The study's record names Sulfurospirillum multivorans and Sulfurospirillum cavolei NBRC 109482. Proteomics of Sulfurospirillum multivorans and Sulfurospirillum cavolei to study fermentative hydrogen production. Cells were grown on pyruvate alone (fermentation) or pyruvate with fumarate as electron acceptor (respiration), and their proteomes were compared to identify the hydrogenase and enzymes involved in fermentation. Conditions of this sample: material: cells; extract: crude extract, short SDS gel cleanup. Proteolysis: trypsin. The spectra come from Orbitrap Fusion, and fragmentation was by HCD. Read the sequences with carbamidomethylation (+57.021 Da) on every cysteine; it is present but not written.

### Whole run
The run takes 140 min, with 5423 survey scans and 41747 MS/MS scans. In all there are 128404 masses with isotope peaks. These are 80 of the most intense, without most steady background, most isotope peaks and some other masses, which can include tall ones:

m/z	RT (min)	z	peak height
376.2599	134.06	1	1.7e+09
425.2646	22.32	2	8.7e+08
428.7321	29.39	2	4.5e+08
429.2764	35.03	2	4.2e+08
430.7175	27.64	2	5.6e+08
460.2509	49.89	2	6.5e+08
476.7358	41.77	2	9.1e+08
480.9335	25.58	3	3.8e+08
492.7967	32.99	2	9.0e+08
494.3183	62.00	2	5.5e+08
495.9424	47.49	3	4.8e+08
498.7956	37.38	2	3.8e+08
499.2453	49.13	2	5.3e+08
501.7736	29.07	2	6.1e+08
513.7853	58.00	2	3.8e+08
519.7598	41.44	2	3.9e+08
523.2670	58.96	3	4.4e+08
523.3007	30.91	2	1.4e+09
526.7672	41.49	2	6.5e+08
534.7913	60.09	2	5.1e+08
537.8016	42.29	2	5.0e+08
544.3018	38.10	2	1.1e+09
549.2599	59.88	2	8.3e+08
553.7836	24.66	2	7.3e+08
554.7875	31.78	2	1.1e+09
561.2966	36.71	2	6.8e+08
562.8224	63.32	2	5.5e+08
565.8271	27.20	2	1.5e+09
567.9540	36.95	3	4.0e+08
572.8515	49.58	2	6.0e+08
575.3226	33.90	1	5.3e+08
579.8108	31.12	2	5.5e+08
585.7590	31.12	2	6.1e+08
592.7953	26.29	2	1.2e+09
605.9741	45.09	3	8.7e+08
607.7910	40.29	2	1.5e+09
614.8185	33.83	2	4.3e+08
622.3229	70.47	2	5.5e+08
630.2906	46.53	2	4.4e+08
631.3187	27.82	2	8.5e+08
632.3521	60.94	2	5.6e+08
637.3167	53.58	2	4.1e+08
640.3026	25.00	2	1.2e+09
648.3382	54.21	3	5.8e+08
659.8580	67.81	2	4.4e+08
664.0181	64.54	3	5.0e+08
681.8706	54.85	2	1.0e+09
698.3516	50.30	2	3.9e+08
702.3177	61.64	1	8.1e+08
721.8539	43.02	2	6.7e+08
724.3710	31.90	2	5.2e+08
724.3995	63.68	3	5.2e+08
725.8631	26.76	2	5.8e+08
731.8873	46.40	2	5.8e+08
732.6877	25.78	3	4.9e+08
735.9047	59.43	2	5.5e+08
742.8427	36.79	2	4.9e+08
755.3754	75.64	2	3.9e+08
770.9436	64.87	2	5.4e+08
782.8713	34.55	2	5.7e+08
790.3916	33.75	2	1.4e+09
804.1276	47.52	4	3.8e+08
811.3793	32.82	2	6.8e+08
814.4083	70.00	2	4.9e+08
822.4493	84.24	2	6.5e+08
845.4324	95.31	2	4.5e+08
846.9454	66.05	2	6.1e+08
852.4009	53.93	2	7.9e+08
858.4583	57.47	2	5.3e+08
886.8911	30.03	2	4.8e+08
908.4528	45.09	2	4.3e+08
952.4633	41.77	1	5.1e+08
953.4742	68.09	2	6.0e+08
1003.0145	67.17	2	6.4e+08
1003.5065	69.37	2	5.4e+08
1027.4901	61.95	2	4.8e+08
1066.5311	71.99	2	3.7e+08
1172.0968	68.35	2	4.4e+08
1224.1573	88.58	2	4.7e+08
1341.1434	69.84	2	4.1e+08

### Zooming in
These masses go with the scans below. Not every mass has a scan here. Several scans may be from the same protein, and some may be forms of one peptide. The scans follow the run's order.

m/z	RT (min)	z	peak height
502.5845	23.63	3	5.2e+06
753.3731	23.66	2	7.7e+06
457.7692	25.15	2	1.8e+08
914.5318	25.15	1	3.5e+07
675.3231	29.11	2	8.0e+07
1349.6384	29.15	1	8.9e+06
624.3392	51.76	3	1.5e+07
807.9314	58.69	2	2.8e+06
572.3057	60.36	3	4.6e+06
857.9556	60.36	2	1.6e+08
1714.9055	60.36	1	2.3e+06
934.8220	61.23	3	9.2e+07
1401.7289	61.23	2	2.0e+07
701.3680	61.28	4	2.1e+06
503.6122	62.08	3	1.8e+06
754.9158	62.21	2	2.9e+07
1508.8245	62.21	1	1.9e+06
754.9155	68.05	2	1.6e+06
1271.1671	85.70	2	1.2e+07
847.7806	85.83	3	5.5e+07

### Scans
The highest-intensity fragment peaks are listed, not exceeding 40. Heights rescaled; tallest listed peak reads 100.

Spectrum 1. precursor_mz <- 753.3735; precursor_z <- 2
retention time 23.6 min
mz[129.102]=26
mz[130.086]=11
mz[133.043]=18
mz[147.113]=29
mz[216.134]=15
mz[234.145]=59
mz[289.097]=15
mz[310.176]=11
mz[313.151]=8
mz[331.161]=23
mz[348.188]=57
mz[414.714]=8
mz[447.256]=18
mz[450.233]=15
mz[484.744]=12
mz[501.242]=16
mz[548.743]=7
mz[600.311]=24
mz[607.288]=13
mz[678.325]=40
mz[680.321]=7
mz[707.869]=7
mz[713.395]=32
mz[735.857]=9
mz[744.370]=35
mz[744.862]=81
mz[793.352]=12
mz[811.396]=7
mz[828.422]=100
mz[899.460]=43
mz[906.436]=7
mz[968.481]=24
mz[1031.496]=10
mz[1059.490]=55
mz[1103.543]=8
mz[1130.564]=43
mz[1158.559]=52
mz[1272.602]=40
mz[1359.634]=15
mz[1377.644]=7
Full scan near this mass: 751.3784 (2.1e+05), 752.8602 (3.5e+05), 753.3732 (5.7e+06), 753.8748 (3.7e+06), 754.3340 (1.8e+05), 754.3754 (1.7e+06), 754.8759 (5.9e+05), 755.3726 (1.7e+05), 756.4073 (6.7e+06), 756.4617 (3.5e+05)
Leading candidate: RSQEVLDACVNSK
Confidence: 0.99
Peak identities:
* 828.42 = b7
* 744.86 = prec-NH3++
* 234.15 = y2
* 348.19 = y3
* 1059.49 = b9
* 1158.56 = b10
* 899.46 = b8
* 1130.56 = a10
* 678.33 = y6
* 1272.60 = b11
* 744.37 = prec-H2O++
* 713.40 = b6
* 147.11 = y1
* 129.10 = y1-H2O
* 600.31 = b5
* 331.16 = y3-NH3
* 447.26 = y4
* 133.04 = imm. C(cam)
* 501.24 = b4
* 1359.63 = b12
* 450.23 = b8++
* 216.13 = y2-H2O
* 607.29 = y5
* 793.35 = y7
* 130.09 = y1-NH3
* 1031.50 = a9
* 414.71 = b7++
* 811.40 = b7-NH3
* 680.32 = b12++
* 906.44 = y8

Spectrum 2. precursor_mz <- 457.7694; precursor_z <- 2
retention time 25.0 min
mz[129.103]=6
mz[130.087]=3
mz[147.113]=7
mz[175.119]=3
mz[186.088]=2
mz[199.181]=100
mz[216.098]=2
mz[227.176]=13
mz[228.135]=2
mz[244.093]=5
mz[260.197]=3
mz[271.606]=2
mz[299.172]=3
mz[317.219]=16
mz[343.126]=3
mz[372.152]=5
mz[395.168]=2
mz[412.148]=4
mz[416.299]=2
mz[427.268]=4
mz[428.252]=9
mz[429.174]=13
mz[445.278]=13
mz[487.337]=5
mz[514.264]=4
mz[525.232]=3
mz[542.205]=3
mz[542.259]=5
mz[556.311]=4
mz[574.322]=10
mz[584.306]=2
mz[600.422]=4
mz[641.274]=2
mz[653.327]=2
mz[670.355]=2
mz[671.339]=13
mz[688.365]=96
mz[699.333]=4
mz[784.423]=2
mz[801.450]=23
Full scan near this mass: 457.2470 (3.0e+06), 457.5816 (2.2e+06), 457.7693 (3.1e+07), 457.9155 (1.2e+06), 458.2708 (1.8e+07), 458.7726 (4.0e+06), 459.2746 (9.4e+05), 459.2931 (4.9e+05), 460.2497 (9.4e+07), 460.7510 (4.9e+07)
Leading candidate: LINEQGLK
Confidence: 0.99
Peak identities:
* 199.18 = a2
* 688.37 = y6
* 801.45 = y7
* 317.22 = y3
* 227.18 = b2
* 671.34 = y6-NH3
* 445.28 = y4
* 429.17 = int. NEQG
* 574.32 = y5
* 428.25 = y4-NH3
* 147.11 = y1
* 129.10 = y1-H2O
* 244.09 = int. NE
* 372.15 = int. NEQ
* 427.27 = y4-H2O
* 556.31 = y5-H2O
* 130.09 = y1-NH3
* 260.20 = y2
* 299.17 = int. QGL
* 784.42 = y7-NH3
* 228.14 = int. IN
* 670.36 = y6-H2O
* 186.09 = int. QG
* 216.10 = int. NE-CO
Apparently also in the isolation window: HQEM(ox)VELAIKR, charge 3, m/z 457.25; its peaks: y1 175.12, b3 395.17, y3 416.30, y4 487.34, b4 542.21, y5 600.42, b5 641.27

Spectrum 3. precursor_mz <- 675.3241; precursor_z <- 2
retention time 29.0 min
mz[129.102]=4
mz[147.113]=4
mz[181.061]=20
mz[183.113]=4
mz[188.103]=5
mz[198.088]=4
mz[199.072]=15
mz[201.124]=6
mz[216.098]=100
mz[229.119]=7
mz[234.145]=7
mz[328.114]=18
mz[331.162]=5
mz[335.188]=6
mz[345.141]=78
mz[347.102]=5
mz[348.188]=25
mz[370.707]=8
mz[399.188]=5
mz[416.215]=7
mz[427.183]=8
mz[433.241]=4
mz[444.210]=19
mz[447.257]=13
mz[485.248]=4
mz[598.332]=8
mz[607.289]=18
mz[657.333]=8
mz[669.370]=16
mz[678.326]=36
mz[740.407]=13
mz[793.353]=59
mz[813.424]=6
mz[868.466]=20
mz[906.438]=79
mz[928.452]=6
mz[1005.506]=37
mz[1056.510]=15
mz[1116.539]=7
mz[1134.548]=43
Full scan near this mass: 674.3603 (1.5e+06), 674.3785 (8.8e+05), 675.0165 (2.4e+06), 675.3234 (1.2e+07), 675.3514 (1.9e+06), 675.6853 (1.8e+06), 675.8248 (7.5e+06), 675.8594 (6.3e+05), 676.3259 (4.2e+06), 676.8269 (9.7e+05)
Relative to scan 1, this peptide measures about 156.10 Da lighter. The peaks in common include scan 1's y1, y2, y3, y4, y5, y6, y7 and y8. Shifted by that mass: scan 1's b4 to 345.14 (b3 here), b5 to 444.21 (b4 here).
Leading candidate: SQEVLDACVNSK
Confidence: 0.99
Peak identities:
* 216.10 = b2
* 906.44 = y8
* 345.14 = b3
* 793.35 = y7
* 1134.55 = y10
* 1005.51 = y9
* 678.33 = y6
* 348.19 = y3
* 444.21 = b4
* 607.29 = y5
* 328.11 = b3-NH3
* 199.07 = b2-NH3
* 447.26 = y4
* 427.18 = b4-NH3
* 416.22 = a4
* 234.15 = y2
* 1116.54 = y10-H2O
* 229.12 = int. EV
* 201.12 = int. EV-CO
* 331.16 = y3-NH3
* 347.10 = int. DAC
* 188.10 = a2
* 147.11 = y1
* 198.09 = b2-H2O
* 129.10 = y1-H2O

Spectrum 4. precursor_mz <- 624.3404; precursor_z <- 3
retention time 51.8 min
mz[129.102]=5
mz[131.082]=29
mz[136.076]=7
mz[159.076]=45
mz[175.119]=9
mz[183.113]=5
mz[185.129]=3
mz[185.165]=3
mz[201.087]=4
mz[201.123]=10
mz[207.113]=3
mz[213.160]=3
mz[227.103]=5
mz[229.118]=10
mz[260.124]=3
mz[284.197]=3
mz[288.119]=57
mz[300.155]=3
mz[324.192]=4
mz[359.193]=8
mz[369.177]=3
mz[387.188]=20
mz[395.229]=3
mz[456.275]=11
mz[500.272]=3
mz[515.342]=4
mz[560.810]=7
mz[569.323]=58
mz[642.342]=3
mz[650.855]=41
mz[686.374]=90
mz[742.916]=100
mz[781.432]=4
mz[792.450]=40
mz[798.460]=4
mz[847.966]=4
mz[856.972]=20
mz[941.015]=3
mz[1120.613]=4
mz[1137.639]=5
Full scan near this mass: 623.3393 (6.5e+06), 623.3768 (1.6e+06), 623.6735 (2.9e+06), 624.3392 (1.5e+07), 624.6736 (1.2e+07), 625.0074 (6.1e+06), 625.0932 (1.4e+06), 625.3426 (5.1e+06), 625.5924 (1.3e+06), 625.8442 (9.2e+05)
Leading candidate: SAEVIAYPELGPEAIRR
Confidence: 0.99
Peak identities:
* 742.92 = y13++
* 686.37 = y12++
* 569.32 = y10++
* 288.12 = b3
* 159.08 = b2
* 650.86 = y11++
* 792.45 = y14++
* 131.08 = a2
* 856.97 = y15++
* 387.19 = b4
* 456.28 = y8++
* 201.12 = int. EV-CO
* 229.12 = int. EV
* 175.12 = y1
* 359.19 = a4
* 136.08 = imm. Y
* 560.81 = y10-NH3++
* 227.10 = int. PE
* 1137.64 = y10
* 201.09 = int. AE
* 847.97 = y15-H2O++
* 515.34 = y4
* 798.46 = y7
* 1120.61 = y10-NH3
* 781.43 = y7-NH3
* 284.20 = int. VIA
* 213.16 = int. VI
* 185.17 = int. VI-CO
* 369.18 = b4-H2O
* 185.13 = int. IA
* 500.27 = b5
* 642.34 = y11-NH3++
* 260.12 = a3
* 300.16 = int. AEV

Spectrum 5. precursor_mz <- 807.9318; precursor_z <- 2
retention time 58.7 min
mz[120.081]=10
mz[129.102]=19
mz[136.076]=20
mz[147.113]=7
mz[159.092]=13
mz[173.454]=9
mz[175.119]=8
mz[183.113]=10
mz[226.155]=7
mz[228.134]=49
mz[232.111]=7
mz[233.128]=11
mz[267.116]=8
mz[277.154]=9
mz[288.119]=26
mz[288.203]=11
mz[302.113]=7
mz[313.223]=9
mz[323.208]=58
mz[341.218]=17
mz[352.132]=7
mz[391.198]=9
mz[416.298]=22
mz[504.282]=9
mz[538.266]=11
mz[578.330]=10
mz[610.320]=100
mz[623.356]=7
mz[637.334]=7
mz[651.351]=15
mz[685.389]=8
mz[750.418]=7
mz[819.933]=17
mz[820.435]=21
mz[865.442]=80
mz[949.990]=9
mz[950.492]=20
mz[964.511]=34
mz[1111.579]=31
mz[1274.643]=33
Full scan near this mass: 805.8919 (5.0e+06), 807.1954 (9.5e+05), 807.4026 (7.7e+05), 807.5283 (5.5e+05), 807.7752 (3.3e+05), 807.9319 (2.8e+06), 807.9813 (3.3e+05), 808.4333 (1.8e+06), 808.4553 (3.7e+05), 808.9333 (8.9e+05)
Leading candidate: GAVIYFVGPTPPKPGD
Confidence: 0.90
Peak identities:
* 610.32 = y6
* 865.44 = y9
* 323.21 = b4-H2O
* 228.13 = b3
* 964.51 = y10
* 1274.64 = y12
* 1111.58 = y11
* 288.12 = y3
* 136.08 = imm. Y
* 341.22 = b4
* 651.35 = b6
* 120.08 = imm. F
* 504.28 = b5
* 277.15 = int. IY
* 313.22 = a4
* 750.42 = b7
* 226.16 = int. PK
* 623.36 = a6

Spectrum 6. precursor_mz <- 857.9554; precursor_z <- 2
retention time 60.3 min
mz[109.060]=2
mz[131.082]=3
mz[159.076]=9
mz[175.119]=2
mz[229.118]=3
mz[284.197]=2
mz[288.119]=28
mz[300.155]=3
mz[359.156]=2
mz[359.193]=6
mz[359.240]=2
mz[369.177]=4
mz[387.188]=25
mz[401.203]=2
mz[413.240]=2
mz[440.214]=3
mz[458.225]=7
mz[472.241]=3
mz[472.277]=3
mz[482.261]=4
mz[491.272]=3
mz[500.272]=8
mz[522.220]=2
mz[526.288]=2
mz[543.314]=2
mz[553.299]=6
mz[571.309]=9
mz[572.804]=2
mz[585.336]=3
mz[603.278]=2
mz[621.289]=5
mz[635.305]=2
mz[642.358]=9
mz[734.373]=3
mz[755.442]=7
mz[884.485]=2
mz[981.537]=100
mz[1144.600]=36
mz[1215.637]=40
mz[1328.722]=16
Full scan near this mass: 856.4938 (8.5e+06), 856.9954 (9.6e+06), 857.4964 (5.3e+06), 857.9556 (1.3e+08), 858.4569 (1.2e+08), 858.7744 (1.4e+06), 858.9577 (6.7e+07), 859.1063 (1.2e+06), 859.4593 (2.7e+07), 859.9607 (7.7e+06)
Relative to scan 4, the neutral mass is about 156.10 Da lighter. Recurring here: scan 4's b2, b3, b4, b5 and y1. Moved by the same mass, divided by the ion's charge: scan 4's y4 to 359.24 (y3 here), y7 to 642.36 (y6 here), y10 to 981.54 (y9 here), y10++ to 491.27 (y9++ here), y11++ to 572.80 (y10++ here).
Leading candidate: SAEVIAYPELGPEAIR
Confidence: 0.99
Peak identities:
* 981.54 = y9
* 1215.64 = y11
* 1144.60 = y10
* 288.12 = b3
* 387.19 = b4
* 1328.72 = y12
* 642.36 = y6
* 159.08 = b2
* 571.31 = b6
* 500.27 = b5
* 755.44 = y7
* 359.19 = a4
* 553.30 = b6-H2O
* 369.18 = b4-H2O
* 482.26 = b5-H2O
* 229.12 = int. EV
* 300.16 = int. AEV
* 472.28 = a5
* 585.34 = y5
* 131.08 = a2
* 491.27 = y9++
* 734.37 = b7
* 884.49 = y8
* 359.24 = y3
* 543.31 = a6
* 175.12 = y1
* 284.20 = int. VIA
* 413.24 = int. AEVI
* 572.80 = y10++

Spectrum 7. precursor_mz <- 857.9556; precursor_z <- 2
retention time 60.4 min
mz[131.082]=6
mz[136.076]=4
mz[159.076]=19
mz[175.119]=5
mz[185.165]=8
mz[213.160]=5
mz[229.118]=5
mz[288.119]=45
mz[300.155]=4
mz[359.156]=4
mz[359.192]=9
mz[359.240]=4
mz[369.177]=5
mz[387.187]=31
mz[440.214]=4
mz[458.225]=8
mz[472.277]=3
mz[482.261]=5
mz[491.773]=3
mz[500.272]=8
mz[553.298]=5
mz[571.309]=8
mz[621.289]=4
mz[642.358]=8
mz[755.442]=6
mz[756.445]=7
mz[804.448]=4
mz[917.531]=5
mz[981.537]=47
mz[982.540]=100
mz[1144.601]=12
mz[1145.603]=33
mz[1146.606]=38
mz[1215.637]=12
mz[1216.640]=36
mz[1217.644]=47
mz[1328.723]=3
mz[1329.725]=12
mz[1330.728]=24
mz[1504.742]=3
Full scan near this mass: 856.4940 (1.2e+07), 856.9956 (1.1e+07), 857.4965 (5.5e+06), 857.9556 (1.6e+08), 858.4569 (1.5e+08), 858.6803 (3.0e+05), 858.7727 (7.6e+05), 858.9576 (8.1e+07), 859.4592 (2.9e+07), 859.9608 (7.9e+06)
The same precursor as scan 6 and at about the same time. Recurring here: scan 6's y1, y3, y6, y7, y9, y10, y11 and y12.
Leading candidate: SAEVIAYPELGPEAIR
Confidence: 0.99
Peak identities:
* 981.54 = y9
* 288.12 = b3
* 387.19 = b4
* 159.08 = b2
* 1144.60 = y10
* 1215.64 = y11
* 359.19 = a4
* 500.27 = b5
* 571.31 = b6
* 642.36 = y6
* 755.44 = y7
* 131.08 = a2
* 553.30 = b6-H2O
* 369.18 = b4-H2O
* 482.26 = b5-H2O
* 175.12 = y1
* 300.16 = int. AEV
* 359.24 = y3
* 136.08 = imm. Y
* 472.28 = a5
* 1328.72 = y12

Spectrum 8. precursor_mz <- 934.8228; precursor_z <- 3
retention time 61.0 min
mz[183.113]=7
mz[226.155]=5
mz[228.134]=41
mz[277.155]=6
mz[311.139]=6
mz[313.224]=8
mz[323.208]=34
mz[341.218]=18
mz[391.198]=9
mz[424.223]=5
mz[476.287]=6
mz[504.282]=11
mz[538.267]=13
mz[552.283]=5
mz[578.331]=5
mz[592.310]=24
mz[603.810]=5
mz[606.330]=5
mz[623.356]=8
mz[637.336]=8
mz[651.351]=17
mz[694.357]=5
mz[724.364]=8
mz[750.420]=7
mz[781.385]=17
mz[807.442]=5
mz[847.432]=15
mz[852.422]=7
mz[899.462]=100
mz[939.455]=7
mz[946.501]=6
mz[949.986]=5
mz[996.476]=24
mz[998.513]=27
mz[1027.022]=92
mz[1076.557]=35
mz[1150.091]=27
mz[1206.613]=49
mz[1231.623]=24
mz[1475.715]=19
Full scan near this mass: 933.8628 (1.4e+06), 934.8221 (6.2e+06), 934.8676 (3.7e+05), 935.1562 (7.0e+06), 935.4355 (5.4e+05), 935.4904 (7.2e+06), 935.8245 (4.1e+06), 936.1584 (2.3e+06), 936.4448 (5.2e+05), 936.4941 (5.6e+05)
Relative to scan 5, this peptide measures about 1187.60 Da heavier. The peaks in common include that scan's b3, b4, b5, b6 and b7. Shifted by that mass: that scan's y3 to 1475.72 (y15 here).
Leading candidate: GAVIYFVGPTPPKPGDPIGSAGPTTSYR
Confidence: 0.99
Peak identities:
* 899.46 = y18++
* 1027.02 = y21++
* 1206.61 = y12
* 228.13 = b3
* 1076.56 = y22++
* 323.21 = b4-H2O
* 1150.09 = y23++
* 998.51 = y20++
* 592.31 = int. PPKPGD
* 1231.62 = y24++
* 996.48 = y10
* 1475.72 = y15
* 341.22 = b4
* 651.35 = b6
* 781.39 = y7
* 504.28 = b5
* 391.20 = y7++
* 313.22 = a4
* 724.36 = y6
* 623.36 = a6
* 852.42 = y8
* 750.42 = b7
* 939.46 = y9
* 476.29 = a5
* 277.16 = int. IY
* 311.14 = int. YF
* 807.44 = b8
* 424.22 = int. IYF
* 949.99 = y19++
* 603.81 = y12++
* 226.16 = int. PK

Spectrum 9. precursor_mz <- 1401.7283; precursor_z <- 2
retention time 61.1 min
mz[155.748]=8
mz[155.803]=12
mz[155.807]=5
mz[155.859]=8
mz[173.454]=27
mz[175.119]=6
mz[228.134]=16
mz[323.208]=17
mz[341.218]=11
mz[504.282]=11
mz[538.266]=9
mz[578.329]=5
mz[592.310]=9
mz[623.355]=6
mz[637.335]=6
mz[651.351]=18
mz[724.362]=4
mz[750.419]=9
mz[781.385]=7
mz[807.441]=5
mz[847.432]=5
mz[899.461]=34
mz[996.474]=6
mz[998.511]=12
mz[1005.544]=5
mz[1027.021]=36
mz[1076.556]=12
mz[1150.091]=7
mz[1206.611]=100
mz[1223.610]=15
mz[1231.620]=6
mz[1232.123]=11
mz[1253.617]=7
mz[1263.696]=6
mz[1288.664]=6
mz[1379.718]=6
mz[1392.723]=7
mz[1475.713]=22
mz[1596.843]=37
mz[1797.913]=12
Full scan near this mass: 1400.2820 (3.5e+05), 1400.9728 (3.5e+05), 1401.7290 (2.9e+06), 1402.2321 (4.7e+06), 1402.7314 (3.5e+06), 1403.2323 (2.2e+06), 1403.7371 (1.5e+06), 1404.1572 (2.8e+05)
Same neutral mass as scan 8, at another charge and at about the same time. Shared peaks include scan 8's y12, y15, y18++, y20++, y21++, y22++, y23++ and y24++.
Leading candidate: GAVIYFVGPTPPKPGDPIGSAGPTTSYR
Confidence: 0.90
Peak identities:
* 1206.61 = y12
* 1596.84 = b16
* 1027.02 = y21++
* 899.46 = y18++
* 1475.71 = y15
* 651.35 = b6
* 323.21 = b4-H2O
* 228.13 = b3
* 1076.56 = y22++
* 998.51 = y20++
* 1797.91 = y18
* 1232.12 = y24++ iso1
* 341.22 = b4
* 504.28 = b5
* 750.42 = b7
* 592.31 = int. PPKPGD
* 781.39 = y7
* 1392.72 = prec-H2O++
* 1150.09 = y23++
* 996.47 = y10
* 1231.62 = y24++
* 175.12 = y1
* 623.36 = a6
* 1005.54 = b10
* 807.44 = b8
* 724.36 = y6

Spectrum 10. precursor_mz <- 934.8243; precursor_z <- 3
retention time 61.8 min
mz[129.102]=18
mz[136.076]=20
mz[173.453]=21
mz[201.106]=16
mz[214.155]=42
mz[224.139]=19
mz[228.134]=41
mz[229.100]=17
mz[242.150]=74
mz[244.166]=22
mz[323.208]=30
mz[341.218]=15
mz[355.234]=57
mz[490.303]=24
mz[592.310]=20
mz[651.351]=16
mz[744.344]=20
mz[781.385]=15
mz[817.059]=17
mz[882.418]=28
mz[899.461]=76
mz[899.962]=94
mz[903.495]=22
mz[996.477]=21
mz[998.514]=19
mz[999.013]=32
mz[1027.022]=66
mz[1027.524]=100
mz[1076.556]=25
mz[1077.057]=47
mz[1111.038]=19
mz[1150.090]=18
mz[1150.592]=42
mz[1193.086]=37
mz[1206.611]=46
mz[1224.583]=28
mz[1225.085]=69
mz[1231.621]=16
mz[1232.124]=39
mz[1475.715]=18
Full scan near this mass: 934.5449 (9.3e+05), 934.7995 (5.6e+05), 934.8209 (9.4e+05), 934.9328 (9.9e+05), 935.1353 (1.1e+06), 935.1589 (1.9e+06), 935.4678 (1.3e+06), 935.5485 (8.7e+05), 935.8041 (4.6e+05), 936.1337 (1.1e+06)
The same precursor as scan 8. Shared peaks include scan 8's y12, y15, y18++, y20++, y21++, y22++, y23++ and y24++.
Leading candidate: GAVIYFVGPTPPKPGDPIGSAGPTTSYR
Confidence: 0.90
Peak identities:
* 1027.52 = y21++ iso1
* 899.96 = y18++ iso1
* 899.46 = y18++
* 1027.02 = y21++
* 1077.06 = y22++ iso1
* 1206.61 = y12
* 1150.59 = y23++ iso1
* 228.13 = b3
* 1232.12 = y24++ iso1
* 999.01 = y20++ iso1
* 323.21 = b4-H2O
* 1076.56 = y22++
* 996.48 = y10
* 136.08 = imm. Y
* 592.31 = int. PPKPGD
* 998.51 = y20++
* 1475.72 = y15
* 1150.09 = y23++
* 651.35 = b6
* 1231.62 = y24++
* 781.39 = y7
* 341.22 = b4

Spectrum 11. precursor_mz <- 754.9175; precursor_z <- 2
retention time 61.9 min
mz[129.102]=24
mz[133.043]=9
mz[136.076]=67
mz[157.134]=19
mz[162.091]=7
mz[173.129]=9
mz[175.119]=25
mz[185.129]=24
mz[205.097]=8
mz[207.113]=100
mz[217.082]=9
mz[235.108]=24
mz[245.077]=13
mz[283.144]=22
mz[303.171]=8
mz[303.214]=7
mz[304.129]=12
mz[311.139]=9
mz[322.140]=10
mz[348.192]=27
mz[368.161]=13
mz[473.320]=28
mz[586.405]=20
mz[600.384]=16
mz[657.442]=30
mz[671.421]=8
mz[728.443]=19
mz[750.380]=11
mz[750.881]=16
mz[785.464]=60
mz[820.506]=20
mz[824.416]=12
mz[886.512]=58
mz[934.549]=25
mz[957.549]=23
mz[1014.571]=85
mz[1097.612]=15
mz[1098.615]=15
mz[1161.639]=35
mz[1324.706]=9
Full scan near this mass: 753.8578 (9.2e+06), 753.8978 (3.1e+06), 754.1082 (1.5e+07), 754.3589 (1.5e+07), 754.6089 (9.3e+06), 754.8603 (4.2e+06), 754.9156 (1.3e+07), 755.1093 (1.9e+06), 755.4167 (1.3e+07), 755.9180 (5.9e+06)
Leading candidate: AIYFGATGGAGALLAR
Confidence: 0.99
Peak identities:
* 1014.57 = y12
* 136.08 = imm. Y
* 785.46 = y9
* 886.51 = y10
* 1161.64 = y13
* 348.19 = b3
* 175.12 = y1
* 185.13 = b2
* 957.55 = y11
* 283.14 = int. YF-CO
* 157.13 = a2
* 728.44 = y8
* 600.38 = y6
* 368.16 = int. YFG
* 1324.71 = y14
* 311.14 = int. YF
* 205.10 = int. FG
* 671.42 = y7
Apparently also in the isolation window: SFSIKVEGNCDEFGTDEYNYALGLKR, charge 4, m/z 753.86; its peaks: b2 235.11, y2 303.21, b3 322.14, y4 473.32, y5 586.41, y6 657.44, y7 820.51, y8 934.55, y9 1097.61

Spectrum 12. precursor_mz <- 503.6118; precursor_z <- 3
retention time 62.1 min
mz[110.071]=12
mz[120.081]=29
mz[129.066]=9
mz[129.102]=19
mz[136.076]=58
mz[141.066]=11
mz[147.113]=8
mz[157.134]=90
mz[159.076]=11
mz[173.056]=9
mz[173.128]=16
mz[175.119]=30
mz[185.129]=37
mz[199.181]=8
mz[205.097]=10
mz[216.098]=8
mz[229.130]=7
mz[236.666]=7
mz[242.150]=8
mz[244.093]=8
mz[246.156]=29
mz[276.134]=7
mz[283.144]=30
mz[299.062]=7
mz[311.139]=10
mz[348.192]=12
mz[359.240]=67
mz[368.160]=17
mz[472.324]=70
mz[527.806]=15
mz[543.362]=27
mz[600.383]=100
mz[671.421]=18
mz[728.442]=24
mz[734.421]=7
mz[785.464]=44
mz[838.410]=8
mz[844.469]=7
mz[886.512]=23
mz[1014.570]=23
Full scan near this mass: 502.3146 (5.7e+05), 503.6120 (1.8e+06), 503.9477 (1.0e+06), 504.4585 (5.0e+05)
Same neutral mass as scan 11, in a different charge state and at about the same time. Recurring here: that scan's b3, y1, y6, y7, y8, y9, y10 and y12.
Leading candidate: AIYFGATGGAGALLAR
Confidence: 0.99
Peak identities:
* 600.38 = y6
* 157.13 = a2
* 472.32 = y4
* 359.24 = y3
* 136.08 = imm. Y
* 785.46 = y9
* 185.13 = b2
* 283.14 = int. YF-CO
* 175.12 = y1
* 246.16 = y2
* 120.08 = imm. F
* 543.36 = y5
* 728.44 = y8
* 1014.57 = y12
* 886.51 = y10
* 671.42 = y7
* 368.16 = int. YFG
* 348.19 = b3
* 159.08 = int. TG
* 141.07 = int. TG-H2O
* 311.14 = int. YF
* 205.10 = int. FG
* 129.07 = int. GA
* 216.10 = int. TGG
* 242.15 = int. GAL
* 838.41 = b9
* 229.13 = y2-NH3
* 236.67 = y4++
* 276.13 = int. FGA

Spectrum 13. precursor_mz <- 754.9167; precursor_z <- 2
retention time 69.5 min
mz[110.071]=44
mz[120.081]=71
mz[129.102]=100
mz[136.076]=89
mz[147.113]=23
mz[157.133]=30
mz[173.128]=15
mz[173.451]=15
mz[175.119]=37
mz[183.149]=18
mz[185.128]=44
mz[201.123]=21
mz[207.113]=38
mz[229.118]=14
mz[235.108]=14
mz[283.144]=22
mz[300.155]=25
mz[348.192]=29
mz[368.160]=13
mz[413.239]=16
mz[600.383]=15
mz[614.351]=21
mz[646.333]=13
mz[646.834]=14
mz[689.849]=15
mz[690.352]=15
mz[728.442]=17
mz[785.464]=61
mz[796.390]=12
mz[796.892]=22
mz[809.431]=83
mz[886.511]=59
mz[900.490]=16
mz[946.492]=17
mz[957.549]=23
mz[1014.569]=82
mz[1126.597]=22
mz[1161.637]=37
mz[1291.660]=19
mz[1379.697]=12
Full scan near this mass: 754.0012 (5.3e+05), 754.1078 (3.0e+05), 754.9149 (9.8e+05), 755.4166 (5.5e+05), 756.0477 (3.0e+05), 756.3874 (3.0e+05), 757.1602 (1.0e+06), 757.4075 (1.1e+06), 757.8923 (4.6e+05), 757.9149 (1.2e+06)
Same precursor as scan 11, but 8 min later. Recurring here: scan 11's y1, y6, y8, y9, y10, y11, y12 and y13.
Leading candidate: AIYFGATGGAGALLAR
Confidence: 0.99
Peak identities:
* 136.08 = imm. Y
* 1014.57 = y12
* 120.08 = imm. F
* 785.46 = y9
* 886.51 = y10
* 185.13 = b2
* 175.12 = y1
* 1161.64 = y13
* 157.13 = a2
* 348.19 = b3
* 957.55 = y11
* 728.44 = y8
* 600.38 = y6
* 368.16 = int. YFG

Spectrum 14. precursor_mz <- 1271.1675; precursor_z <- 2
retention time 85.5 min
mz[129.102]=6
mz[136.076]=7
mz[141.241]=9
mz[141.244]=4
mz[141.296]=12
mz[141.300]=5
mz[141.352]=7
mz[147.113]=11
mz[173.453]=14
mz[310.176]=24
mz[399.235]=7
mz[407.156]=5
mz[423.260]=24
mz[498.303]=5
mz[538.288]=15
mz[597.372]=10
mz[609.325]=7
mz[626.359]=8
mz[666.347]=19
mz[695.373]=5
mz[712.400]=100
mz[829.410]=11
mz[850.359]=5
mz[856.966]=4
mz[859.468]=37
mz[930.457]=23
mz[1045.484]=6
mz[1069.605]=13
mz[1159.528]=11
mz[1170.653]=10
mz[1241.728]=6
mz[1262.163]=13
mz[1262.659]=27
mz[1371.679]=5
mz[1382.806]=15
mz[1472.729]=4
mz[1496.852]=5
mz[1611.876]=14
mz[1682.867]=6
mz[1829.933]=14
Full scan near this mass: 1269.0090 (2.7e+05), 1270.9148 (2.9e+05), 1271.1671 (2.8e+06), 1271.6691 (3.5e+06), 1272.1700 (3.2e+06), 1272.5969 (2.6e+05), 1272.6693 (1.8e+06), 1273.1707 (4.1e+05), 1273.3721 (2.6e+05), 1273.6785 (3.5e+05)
Leading candidate: RLEVVDFPLTVINDTYGADLYK
Confidence: 0.99
Peak identities:
* 712.40 = b6
* 859.47 = b7
* 1262.66 = prec-NH3++
* 310.18 = y2
* 423.26 = y3
* 930.46 = y8
* 666.35 = y6
* 1382.81 = b12
* 538.29 = y4
* 1829.93 = y16
* 1611.88 = b14
* 1069.61 = b9
* 1262.16 = prec-H2O++
* 829.41 = y7
* 1159.53 = y10
* 147.11 = y1
* 597.37 = b5
* 1170.65 = b10
* 626.36 = b11-H2O++
* 609.33 = y5
* 136.08 = imm. Y
* 399.24 = b3
* 1682.87 = y15
* 1045.48 = y9
* 129.10 = y1-H2O
* 695.37 = b6-NH3
* 1496.85 = b13
* 1371.68 = y12
* 407.16 = int. YGAD
* 498.30 = b4
* 856.97 = b15++
* 1472.73 = y13

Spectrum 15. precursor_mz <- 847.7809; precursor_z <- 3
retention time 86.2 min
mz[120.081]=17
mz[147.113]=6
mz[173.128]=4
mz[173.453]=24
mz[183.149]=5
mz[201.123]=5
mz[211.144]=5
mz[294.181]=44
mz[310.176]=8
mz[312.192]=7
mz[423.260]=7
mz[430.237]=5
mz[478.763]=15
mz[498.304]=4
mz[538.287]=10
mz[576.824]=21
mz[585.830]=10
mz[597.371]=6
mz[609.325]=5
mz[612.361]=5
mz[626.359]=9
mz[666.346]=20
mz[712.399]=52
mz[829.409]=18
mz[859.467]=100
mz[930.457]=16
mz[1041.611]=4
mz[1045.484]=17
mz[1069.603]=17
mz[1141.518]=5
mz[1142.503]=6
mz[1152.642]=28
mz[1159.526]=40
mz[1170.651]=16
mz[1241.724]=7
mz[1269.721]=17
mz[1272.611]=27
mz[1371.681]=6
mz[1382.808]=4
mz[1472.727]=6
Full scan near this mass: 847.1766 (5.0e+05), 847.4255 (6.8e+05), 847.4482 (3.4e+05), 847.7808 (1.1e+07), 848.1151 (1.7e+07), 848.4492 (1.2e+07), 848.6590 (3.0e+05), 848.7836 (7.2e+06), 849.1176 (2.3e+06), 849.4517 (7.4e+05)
Same neutral mass as scan 14, in a different charge state. Shared peaks include that scan's y5, y6, y7, y8, y9, y10, y12 and y13.
Leading candidate: RLEVVDFPLTVINDTYGADLYK
Confidence: 0.99
Peak identities:
* 859.47 = b7
* 712.40 = b6
* 294.18 = int. PLT-H2O
* 1159.53 = y10
* 1152.64 = b10-H2O
* 1272.61 = y11
* 576.82 = b10-H2O++
* 666.35 = y6
* 829.41 = y7
* 120.08 = imm. F
* 1045.48 = y9
* 1069.60 = b9
* 1269.72 = b11
* 930.46 = y8
* 1170.65 = b10
* 478.76 = b8++
* 585.83 = b10++
* 538.29 = y4
* 626.36 = b11-H2O++
* 310.18 = y2
* 1241.72 = a11
* 312.19 = int. PLT
* 423.26 = y3
* 147.11 = y1
* 597.37 = b5
* 1142.50 = y10-NH3
* 1371.68 = y12
* 1472.73 = y13
* 211.14 = int. PL
* 430.24 = b7++
* 609.33 = y5
* 183.15 = int. PL-CO
* 201.12 = int. TV
* 1141.52 = y10-H2O
* 498.30 = b4
* 173.13 = int. TV-CO
* 1382.81 = b12
* 1041.61 = a9

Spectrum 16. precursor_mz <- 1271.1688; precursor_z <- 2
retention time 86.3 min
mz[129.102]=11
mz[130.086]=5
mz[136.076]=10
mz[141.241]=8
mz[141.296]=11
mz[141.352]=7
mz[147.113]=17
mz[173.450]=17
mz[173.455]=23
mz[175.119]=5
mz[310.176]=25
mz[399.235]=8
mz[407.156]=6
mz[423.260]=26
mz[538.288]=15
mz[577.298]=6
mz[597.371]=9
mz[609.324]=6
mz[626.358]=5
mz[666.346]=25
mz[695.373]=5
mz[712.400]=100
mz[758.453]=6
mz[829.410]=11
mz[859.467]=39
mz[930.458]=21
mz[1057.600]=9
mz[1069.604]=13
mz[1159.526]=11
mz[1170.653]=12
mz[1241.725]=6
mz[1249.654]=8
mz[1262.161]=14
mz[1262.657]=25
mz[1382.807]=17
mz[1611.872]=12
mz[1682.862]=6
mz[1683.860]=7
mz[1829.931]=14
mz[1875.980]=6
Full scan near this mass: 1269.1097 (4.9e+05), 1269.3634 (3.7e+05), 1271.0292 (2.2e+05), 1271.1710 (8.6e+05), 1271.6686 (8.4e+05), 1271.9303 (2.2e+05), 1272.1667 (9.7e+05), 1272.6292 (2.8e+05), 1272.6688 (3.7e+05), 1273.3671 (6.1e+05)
The same neutral mass as scan 15, in a different charge state and at about the same time. Recurring here: scan 15's y2, y3, y4, y5, y6, y7, y8 and y10.
Leading candidate: RLEVVDFPLTVINDTYGADLYK
Confidence: 0.99
Peak identities:
* 712.40 = b6
* 859.47 = b7
* 423.26 = y3
* 310.18 = y2
* 1262.66 = prec-NH3++
* 666.35 = y6
* 930.46 = y8
* 147.11 = y1
* 1382.81 = b12
* 538.29 = y4
* 1829.93 = y16
* 1262.16 = prec-H2O++
* 1069.60 = b9
* 1611.87 = b14
* 1170.65 = b10
* 129.10 = y1-H2O
* 1159.53 = y10
* 829.41 = y7
* 136.08 = imm. Y
* 597.37 = b5
* 399.24 = b3
* 1683.86 = y15 iso1
* 609.32 = y5
* 407.16 = int. YGAD
* 1682.86 = y15
* 1875.98 = b16
* 695.37 = b6-NH3
* 626.36 = b11-H2O++
* 130.09 = y1-NH3

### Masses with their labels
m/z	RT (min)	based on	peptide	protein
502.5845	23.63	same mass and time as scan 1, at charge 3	RSQEVLDACVNSK	Fumarate hydratase / tartrate dehydratase class I, beta subunit (A0AA86ALL9)
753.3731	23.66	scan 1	RSQEVLDACVNSK	Fumarate hydratase / tartrate dehydratase class I, beta subunit (A0AA86ALL9)
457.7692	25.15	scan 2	LINEQGLK	Fumarate hydratase / tartrate dehydratase class I, beta subunit (A0AA86ALL9)
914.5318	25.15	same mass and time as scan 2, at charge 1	LINEQGLK	Fumarate hydratase / tartrate dehydratase class I, beta subunit (A0AA86ALL9)
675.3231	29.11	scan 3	SQEVLDACVNSK	Fumarate hydratase / tartrate dehydratase class I, beta subunit (A0AA86ALL9)
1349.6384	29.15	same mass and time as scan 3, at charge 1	SQEVLDACVNSK	Fumarate hydratase / tartrate dehydratase class I, beta subunit (A0AA86ALL9)
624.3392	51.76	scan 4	SAEVIAYPELGPEAIRR	Fumarate hydratase / tartrate dehydratase class I, beta subunit (A0AA86ALL9)
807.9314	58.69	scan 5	GAVIYFVGPTPPKPGD	Fumarate hydratase / tartrate dehydratase class I, beta subunit (A0AA86ALL9)
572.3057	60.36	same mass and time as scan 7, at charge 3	SAEVIAYPELGPEAIR	Fumarate hydratase / tartrate dehydratase class I, beta subunit (A0AA86ALL9)
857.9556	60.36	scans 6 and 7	SAEVIAYPELGPEAIR	Fumarate hydratase / tartrate dehydratase class I, beta subunit (A0AA86ALL9)
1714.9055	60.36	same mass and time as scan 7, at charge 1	SAEVIAYPELGPEAIR	Fumarate hydratase / tartrate dehydratase class I, beta subunit (A0AA86ALL9)
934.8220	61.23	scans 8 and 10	GAVIYFVGPTPPKPGDPIGSAGPTTSYR	Fumarate hydratase / tartrate dehydratase class I, beta subunit (A0AA86ALL9)
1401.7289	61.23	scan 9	GAVIYFVGPTPPKPGDPIGSAGPTTSYR	Fumarate hydratase / tartrate dehydratase class I, beta subunit (A0AA86ALL9)
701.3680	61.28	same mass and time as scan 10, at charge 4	GAVIYFVGPTPPKPGDPIGSAGPTTSYR	Fumarate hydratase / tartrate dehydratase class I, beta subunit (A0AA86ALL9)
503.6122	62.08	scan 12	AIYFGATGGAGALLAR	Fumarate hydratase / tartrate dehydratase class I, beta subunit (A0AA86ALL9)
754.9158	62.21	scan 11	AIYFGATGGAGALLAR	Fumarate hydratase / tartrate dehydratase class I, beta subunit (A0AA86ALL9)
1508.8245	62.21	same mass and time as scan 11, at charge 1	AIYFGATGGAGALLAR	Fumarate hydratase / tartrate dehydratase class I, beta subunit (A0AA86ALL9)
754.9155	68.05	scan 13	AIYFGATGGAGALLAR	Fumarate hydratase / tartrate dehydratase class I, beta subunit (A0AA86ALL9)
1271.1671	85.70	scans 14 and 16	RLEVVDFPLTVINDTYGADLYK	Fumarate hydratase / tartrate dehydratase class I, beta subunit (A0AA86ALL9)
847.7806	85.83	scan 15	RLEVVDFPLTVINDTYGADLYK	Fumarate hydratase / tartrate dehydratase class I, beta subunit (A0AA86ALL9)

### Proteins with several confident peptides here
- Scans 1, 2, 3, 4, 5, 6, 7, 8, 9, 10, 11, 12, 13, 14, 15 and 16: 9 peptides of Fumarate hydratase / tartrate dehydratase class I, beta subunit (SMUL_1679, A0AA86ALL9). These scans cover residues 58-85, 93-100, 108-136 and 140-177 of its 186 residues.